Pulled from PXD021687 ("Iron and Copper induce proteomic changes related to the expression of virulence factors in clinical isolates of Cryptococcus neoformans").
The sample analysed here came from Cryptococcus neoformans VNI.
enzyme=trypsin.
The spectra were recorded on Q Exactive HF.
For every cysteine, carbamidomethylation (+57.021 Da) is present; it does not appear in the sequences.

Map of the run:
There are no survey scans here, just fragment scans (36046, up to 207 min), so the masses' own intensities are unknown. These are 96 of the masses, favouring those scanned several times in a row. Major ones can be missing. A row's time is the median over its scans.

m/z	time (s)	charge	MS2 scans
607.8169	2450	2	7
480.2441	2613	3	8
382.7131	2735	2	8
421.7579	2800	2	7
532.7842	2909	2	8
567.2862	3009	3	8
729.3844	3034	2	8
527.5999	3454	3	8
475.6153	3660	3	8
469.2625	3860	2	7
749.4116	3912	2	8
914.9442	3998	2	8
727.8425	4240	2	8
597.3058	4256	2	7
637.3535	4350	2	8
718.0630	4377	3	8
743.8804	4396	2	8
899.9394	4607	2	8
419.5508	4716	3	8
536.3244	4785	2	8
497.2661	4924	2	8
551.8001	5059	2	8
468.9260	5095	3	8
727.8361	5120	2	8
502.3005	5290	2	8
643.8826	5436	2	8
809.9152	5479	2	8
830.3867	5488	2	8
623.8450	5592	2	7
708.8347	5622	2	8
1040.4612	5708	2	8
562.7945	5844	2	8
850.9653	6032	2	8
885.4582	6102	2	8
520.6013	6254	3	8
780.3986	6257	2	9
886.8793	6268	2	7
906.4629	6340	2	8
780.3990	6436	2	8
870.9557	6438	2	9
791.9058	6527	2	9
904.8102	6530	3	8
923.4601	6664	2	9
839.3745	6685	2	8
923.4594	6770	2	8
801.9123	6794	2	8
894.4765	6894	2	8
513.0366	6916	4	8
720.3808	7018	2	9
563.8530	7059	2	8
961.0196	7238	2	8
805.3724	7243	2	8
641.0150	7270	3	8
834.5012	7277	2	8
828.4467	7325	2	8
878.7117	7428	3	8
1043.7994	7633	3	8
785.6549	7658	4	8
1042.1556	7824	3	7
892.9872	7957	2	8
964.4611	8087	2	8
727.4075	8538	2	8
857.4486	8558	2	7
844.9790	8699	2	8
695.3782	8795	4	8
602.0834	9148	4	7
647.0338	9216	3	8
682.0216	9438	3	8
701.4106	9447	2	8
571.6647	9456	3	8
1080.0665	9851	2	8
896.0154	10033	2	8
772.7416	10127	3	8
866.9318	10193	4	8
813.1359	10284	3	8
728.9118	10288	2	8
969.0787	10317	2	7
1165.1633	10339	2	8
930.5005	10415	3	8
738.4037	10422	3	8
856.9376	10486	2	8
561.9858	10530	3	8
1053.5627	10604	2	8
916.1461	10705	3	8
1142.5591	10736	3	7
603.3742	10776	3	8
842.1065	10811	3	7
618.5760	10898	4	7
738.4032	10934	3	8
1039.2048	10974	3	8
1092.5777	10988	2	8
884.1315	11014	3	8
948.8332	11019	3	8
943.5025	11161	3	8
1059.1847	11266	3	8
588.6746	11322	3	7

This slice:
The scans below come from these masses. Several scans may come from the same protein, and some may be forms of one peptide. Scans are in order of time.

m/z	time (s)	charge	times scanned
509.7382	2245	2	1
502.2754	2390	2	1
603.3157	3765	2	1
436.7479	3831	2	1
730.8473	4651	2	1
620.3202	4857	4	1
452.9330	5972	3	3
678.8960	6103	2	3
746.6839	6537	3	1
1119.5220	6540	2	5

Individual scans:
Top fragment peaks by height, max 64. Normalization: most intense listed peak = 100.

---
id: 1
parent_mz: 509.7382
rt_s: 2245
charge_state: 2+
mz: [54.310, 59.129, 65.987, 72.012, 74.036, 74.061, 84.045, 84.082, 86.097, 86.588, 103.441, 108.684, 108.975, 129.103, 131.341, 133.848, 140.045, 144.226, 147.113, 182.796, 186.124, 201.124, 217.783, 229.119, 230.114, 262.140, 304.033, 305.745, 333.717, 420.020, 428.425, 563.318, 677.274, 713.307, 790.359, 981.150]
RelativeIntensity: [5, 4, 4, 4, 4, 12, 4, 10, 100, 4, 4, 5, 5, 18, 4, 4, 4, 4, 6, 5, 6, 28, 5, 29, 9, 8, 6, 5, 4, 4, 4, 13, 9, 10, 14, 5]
Fragment assignments:
84.08 → immonium K-NH3
86.10 → immonium L/I
129.10 → y1-H2O
147.11 → y1
201.12 → a2
229.12 → b2
262.14 → y2
677.27 → y6
790.36 → y7
Possible sequences:
1. LDLDNADDK, 99%

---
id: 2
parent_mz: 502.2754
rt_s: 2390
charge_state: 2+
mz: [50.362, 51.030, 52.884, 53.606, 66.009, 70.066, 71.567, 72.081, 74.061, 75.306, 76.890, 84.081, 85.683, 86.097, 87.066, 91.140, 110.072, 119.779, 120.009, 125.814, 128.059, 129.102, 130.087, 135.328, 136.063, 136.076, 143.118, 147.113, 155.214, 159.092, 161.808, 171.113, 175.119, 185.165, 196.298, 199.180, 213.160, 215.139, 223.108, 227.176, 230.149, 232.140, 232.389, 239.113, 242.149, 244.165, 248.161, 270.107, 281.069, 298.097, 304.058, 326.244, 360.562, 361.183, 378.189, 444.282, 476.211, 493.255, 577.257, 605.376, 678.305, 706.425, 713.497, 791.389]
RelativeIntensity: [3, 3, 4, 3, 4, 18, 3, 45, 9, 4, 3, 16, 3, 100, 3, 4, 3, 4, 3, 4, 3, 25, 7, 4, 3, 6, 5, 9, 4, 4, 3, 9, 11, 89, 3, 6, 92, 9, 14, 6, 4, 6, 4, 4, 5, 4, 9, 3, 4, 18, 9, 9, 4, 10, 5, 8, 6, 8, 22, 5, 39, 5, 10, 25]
Fragment assignments:
72.08 → immonium V
74.06 → immonium T
86.10 → immonium L/I
175.12 → y1
185.17 → a2
199.18 → int(LI-CO)
213.16 → b2
215.14 → int(IT)
227.18 → int(LI)
232.14 → y2
326.24 → b3
361.18 → y3
476.21 → y4
577.26 → y5
678.31 → y6
791.39 → y7
Possible sequences:
1. VLITTDEGR, 99%

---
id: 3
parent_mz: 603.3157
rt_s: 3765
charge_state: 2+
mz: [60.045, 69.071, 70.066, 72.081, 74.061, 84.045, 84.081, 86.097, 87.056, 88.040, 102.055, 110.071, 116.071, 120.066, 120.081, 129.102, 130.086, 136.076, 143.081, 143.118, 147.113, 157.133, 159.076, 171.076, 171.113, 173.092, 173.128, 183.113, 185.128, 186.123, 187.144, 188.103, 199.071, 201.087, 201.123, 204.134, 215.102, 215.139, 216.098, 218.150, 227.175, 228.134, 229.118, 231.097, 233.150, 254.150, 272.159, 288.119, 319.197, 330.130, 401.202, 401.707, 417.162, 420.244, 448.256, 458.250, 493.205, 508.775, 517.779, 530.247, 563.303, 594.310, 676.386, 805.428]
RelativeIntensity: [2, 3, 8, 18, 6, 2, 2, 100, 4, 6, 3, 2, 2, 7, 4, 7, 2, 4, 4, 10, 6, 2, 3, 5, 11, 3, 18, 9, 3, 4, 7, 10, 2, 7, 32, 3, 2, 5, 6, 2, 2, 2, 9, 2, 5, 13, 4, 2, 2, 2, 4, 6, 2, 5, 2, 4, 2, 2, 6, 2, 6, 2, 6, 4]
Fragment assignments: nothing assigned
Possible sequences: no peptide assigned

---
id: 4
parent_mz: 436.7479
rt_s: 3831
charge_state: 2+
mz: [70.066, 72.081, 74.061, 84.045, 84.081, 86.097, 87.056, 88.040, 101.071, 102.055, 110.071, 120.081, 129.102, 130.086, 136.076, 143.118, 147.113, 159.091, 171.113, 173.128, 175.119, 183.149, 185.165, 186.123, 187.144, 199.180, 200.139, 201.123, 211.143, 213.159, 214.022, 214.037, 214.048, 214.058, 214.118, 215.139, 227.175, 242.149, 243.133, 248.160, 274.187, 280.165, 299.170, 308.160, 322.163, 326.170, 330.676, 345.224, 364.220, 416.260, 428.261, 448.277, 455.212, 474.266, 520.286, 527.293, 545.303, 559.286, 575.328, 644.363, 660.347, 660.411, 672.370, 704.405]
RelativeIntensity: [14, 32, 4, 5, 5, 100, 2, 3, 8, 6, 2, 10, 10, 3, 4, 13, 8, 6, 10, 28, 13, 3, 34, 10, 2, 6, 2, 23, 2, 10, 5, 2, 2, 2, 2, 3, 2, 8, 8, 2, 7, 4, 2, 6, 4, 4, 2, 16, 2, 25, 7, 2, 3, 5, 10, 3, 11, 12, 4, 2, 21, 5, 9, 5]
Fragment assignments: nothing assigned
Possible sequences: none found

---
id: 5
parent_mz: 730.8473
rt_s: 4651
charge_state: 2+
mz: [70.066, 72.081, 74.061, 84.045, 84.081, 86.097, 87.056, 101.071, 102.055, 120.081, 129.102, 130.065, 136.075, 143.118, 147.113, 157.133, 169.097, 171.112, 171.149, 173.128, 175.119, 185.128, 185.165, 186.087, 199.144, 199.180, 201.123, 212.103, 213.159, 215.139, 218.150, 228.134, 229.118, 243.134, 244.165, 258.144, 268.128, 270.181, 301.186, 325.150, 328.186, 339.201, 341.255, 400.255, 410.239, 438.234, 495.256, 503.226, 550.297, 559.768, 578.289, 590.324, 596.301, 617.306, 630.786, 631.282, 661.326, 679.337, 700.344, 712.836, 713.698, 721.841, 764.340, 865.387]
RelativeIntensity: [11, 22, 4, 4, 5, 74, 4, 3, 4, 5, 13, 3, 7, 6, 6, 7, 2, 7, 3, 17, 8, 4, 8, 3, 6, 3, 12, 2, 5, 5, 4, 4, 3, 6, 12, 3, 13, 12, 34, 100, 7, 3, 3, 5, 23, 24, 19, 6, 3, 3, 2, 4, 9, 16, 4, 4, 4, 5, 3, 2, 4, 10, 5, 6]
Fragment assignments: nothing assigned
Possible sequences: none found

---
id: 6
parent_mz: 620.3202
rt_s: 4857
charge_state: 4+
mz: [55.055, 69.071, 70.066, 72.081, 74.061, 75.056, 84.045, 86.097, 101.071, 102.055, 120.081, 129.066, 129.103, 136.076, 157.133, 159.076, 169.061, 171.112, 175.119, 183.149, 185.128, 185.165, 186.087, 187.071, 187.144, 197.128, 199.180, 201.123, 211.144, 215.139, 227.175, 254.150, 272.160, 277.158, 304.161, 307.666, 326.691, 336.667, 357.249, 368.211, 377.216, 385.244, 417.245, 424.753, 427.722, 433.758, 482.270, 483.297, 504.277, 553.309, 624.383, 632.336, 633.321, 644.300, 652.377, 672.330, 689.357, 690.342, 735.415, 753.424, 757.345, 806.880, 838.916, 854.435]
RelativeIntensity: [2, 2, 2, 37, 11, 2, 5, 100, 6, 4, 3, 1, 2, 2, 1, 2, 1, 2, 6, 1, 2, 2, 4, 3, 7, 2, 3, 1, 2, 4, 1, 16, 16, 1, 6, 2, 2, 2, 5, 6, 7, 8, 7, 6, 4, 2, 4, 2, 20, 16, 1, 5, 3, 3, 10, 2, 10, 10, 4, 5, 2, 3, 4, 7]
Fragment assignments: nothing assigned
Possible sequences: no reliable match

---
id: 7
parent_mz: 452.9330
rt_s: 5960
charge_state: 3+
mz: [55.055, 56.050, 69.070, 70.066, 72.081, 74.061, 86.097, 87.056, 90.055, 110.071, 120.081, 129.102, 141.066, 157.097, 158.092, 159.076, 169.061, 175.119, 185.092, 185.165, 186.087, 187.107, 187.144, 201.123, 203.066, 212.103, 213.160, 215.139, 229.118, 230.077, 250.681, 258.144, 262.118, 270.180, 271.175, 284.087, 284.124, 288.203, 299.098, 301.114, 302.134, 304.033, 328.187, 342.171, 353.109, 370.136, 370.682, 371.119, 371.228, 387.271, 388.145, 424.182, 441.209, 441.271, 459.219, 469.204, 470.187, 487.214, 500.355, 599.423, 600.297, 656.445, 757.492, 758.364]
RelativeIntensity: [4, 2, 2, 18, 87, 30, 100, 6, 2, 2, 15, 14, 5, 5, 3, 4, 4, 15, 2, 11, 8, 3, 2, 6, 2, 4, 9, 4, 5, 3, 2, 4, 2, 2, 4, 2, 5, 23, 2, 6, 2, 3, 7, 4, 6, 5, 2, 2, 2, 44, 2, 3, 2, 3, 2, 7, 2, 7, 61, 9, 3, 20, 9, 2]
Fragment assignments:
72.08 → immonium V
74.06 → immonium T
86.10 → immonium L/I
87.06 → immonium N
129.10 → int(GV-CO)
141.07 → int(TG-H2O)
157.10 → int(GV)
158.09 → a2
159.08 → int(TG)
169.06 → b2-NH3
175.12 → y1
185.17 → int(VI-CO)
186.09 → b2
187.11 → int(SV)
187.14 → int(IT-CO)
203.07 → int(DS)
213.16 → int(VI)
215.14 → int(IT)
230.08 → int(ND)
250.68 → y4^2
258.14 → int(TGV)
270.18 → int(GVL)
271.18 → y2-NH3
284.09 → b3-NH3
284.12 → int(DSV-H2O)
288.20 → y2
301.11 → b3
302.13 → int(DSV)
370.14 → b4-H2O
371.12 → b4-NH3
371.23 → int(VITG)
387.27 → y3
388.15 → b4
459.22 → a5
469.20 → b5-H2O
470.19 → b5-NH3
487.21 → b5
500.36 → y4
599.42 → y5
600.30 → b6
656.45 → y6
757.49 → y7
758.36 → b8
Possible sequences:
1. ANDSVITGVLVLR, 99%

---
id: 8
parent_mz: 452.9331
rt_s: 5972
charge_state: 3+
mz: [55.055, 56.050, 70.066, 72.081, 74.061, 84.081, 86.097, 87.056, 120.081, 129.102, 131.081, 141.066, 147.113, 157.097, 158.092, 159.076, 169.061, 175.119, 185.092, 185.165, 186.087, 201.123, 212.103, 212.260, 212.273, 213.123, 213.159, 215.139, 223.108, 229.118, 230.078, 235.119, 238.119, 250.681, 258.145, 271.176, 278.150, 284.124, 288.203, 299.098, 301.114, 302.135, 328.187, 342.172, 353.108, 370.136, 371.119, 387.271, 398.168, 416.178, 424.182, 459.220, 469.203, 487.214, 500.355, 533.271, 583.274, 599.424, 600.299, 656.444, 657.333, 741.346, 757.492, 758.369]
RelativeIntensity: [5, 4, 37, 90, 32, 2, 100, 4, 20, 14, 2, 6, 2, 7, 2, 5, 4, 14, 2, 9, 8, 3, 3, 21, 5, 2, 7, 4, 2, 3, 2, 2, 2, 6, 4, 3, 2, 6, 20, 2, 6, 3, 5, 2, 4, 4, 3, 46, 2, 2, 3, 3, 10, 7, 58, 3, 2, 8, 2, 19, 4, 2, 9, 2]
Same precursor as scan 7 and at about the same time. Shared peaks include scan 7's y1, y2, y3, y4, y4^2, y5, y6 and y7.
Fragment assignments:
72.08 → immonium V
74.06 → immonium T
86.10 → immonium L/I
87.06 → immonium N
129.10 → int(GV-CO)
131.08 → int(TG-CO)
141.07 → int(TG-H2O)
157.10 → int(GV)
158.09 → a2
159.08 → int(TG)
169.06 → b2-NH3
175.12 → y1
185.17 → int(VI-CO)
186.09 → b2
213.16 → int(VI)
215.14 → int(IT)
230.08 → int(ND)
250.68 → y4^2
258.15 → int(TGV)
271.18 → y2-NH3
284.12 → int(DSV-H2O)
288.20 → y2
301.11 → b3
302.14 → int(DSV)
370.14 → b4-H2O
371.12 → b4-NH3
387.27 → y3
416.18 → int(NDSV)
459.22 → a5
469.20 → b5-H2O
487.21 → b5
500.36 → y4
583.27 → b6-NH3
599.42 → y5
600.30 → b6
656.44 → y6
741.35 → b8-NH3
757.49 → y7
758.37 → b8
Possible sequences:
1. ANDSVITGVLVLR, 99%

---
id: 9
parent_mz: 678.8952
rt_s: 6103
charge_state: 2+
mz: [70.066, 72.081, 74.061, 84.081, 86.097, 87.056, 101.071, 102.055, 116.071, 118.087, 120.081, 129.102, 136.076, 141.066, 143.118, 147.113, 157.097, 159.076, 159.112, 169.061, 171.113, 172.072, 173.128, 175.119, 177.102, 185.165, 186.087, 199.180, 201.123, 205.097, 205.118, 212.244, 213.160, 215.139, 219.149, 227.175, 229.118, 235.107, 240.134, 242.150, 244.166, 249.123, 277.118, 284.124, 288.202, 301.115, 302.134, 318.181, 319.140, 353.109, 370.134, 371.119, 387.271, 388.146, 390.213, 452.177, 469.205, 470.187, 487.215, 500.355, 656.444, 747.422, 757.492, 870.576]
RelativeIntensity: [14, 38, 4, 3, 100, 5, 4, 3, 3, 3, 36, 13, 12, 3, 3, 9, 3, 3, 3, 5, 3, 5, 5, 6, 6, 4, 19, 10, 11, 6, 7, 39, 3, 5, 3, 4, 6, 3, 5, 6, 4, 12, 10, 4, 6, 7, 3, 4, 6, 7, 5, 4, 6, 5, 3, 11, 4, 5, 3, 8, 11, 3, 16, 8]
The same neutral mass as scan 7, in a different charge state, but 2 min later. Recurring here: scan 7's b4, b5, y1, y2, y3, y4, y6 and y7.
Fragment assignments:
72.08 → immonium V
74.06 → immonium T
86.10 → immonium L/I
87.06 → immonium N
129.10 → int(GV-CO)
141.07 → int(TG-H2O)
157.10 → int(GV)
159.08 → int(TG)
169.06 → b2-NH3
175.12 → y1
185.17 → int(VI-CO)
186.09 → b2
213.16 → int(VI)
215.14 → int(IT)
284.12 → int(DSV-H2O)
288.20 → y2
301.12 → b3
302.13 → int(DSV)
370.13 → b4-H2O
371.12 → b4-NH3
387.27 → y3
388.15 → b4
469.21 → b5-H2O
470.19 → b5-NH3
487.22 → b5
500.36 → y4
656.44 → y6
757.49 → y7
870.58 → y8
Possible sequences:
1. ANDSVITGVLVLR, 99%

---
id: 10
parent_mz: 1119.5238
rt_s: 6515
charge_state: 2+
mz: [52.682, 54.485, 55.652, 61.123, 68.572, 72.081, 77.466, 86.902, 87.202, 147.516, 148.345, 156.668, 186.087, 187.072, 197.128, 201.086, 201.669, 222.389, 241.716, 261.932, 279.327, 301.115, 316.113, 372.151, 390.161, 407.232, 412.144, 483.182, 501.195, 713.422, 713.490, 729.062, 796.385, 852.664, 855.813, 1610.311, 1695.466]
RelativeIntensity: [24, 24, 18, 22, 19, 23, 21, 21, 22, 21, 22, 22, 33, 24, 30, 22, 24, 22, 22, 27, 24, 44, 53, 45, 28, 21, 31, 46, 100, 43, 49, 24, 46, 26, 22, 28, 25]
Fragment assignments:
72.08 → immonium V
186.09 → b2
301.12 → b3
316.11 → int(DAE)
372.15 → b4
483.18 → b5-H2O
501.20 → b5
796.39 → b8
Possible sequences:
1. GQDAEPVVNVAPDWESYSFK, 90%

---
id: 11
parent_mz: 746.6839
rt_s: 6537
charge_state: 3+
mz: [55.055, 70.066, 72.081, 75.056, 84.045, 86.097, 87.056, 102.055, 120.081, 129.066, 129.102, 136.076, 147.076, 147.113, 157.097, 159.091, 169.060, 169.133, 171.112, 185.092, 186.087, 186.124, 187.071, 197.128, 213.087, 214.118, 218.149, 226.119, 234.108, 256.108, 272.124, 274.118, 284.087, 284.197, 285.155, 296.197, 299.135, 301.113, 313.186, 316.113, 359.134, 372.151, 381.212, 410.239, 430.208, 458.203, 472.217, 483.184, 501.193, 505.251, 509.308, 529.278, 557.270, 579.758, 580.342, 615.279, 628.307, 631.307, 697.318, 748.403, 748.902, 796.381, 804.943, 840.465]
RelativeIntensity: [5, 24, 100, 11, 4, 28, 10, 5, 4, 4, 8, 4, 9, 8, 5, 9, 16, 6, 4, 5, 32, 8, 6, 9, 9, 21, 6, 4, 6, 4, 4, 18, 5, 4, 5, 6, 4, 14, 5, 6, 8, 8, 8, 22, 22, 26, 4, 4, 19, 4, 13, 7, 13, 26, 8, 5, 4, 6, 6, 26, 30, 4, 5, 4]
Same neutral mass as scan 10, at another charge and at about the same time. The peaks in common include that scan's b2, b3, b4, b5 and b8.
Fragment assignments:
70.07 → immonium P
72.08 → immonium V
84.05 → immonium E-H2O
87.06 → immonium N
102.06 → immonium E
120.08 → immonium F
129.10 → y1-H2O
136.08 → immonium Y
147.11 → y1
159.09 → immonium W
169.06 → b2-NH3
169.13 → int(PV-CO)
171.11 → int(VA)
185.09 → int(PD-CO)
186.09 → b2
186.12 → int(VN-CO)
187.07 → int(DA)
197.13 → int(PV)
213.09 → int(PD)
214.12 → int(VN)
284.09 → b3-NH3
285.16 → int(NVA)
296.20 → int(PVV)
301.11 → b3
313.19 → int(VVN)
316.11 → int(DAE)
372.15 → b4
381.21 → y3
410.24 → int(PVVN)
483.18 → b5-H2O
501.19 → b5
509.31 → int(PVVNV)
579.76 → y9^2
580.34 → int(PVVNVA)
615.28 → y10^2
631.31 → y5
697.32 → b7
796.38 → b8
Possible sequences:
1. GQDAEPVVNVAPDWESYSFK, 99%
Probably mixed in: VGDWVALPGAGGGLGHLAVQYAK/3 at m/z 746.07, with b2 157.10, y2 218.15, b3 272.12, b4 458.20, b5 557.27, b6 628.31

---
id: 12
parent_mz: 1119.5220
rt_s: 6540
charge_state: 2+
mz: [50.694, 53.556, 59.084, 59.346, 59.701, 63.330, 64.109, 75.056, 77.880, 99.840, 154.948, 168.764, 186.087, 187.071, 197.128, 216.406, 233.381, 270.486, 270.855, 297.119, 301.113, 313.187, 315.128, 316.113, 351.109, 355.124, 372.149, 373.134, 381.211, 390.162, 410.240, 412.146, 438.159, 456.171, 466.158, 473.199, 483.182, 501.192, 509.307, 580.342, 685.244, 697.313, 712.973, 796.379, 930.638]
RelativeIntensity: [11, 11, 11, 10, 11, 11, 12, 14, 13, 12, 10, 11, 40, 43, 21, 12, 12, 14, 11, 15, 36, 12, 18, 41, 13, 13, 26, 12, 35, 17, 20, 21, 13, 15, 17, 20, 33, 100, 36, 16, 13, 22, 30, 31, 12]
Same neutral mass as scan 11, at another charge and at about the same time. The peaks in common include that scan's b2, b3, b4, b5, b7, b8 and y3.
Fragment assignments:
186.09 → b2
301.11 → b3
313.19 → int(VVN)
315.13 → int(QDA)
316.11 → int(DAE)
355.12 → b4-NH3
372.15 → b4
381.21 → y3
410.24 → int(PVVN)
473.20 → a5
483.18 → b5-H2O
501.19 → b5
509.31 → int(PVVNV)
580.34 → int(PVVNVA)
697.31 → b7
796.38 → b8
Possible sequences:
1. GQDAEPVVNVAPDWESYSFK, 90%

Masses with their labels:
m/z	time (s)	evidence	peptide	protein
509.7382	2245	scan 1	LDLDNADDK	Elongation factor 1-gamma (J9VLI9)
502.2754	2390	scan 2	VLITTDEGR	Acetyl-coenzyme A synthetase (J9VFT1)
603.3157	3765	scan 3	unlabelled	-
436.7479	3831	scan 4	unlabelled	-
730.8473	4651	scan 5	unlabelled	-
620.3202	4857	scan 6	unlabelled	-
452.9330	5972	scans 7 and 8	ANDSVITGVLVLR	Elongation factor 1-gamma (J9VLI9)
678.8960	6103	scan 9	ANDSVITGVLVLR	Elongation factor 1-gamma (J9VLI9)
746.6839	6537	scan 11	GQDAEPVVNVAPDWESYSFK	Elongation factor 1-gamma (J9VLI9)
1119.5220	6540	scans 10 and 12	GQDAEPVVNVAPDWESYSFK	Elongation factor 1-gamma (J9VLI9)

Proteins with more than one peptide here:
- Scans 1, 7, 8, 9, 10, 11 and 12: 3 peptides of Elongation factor 1-gamma (CNAG_00417, J9VLI9). These scans cover residues 352-384 and 386-394 of its 419 residues.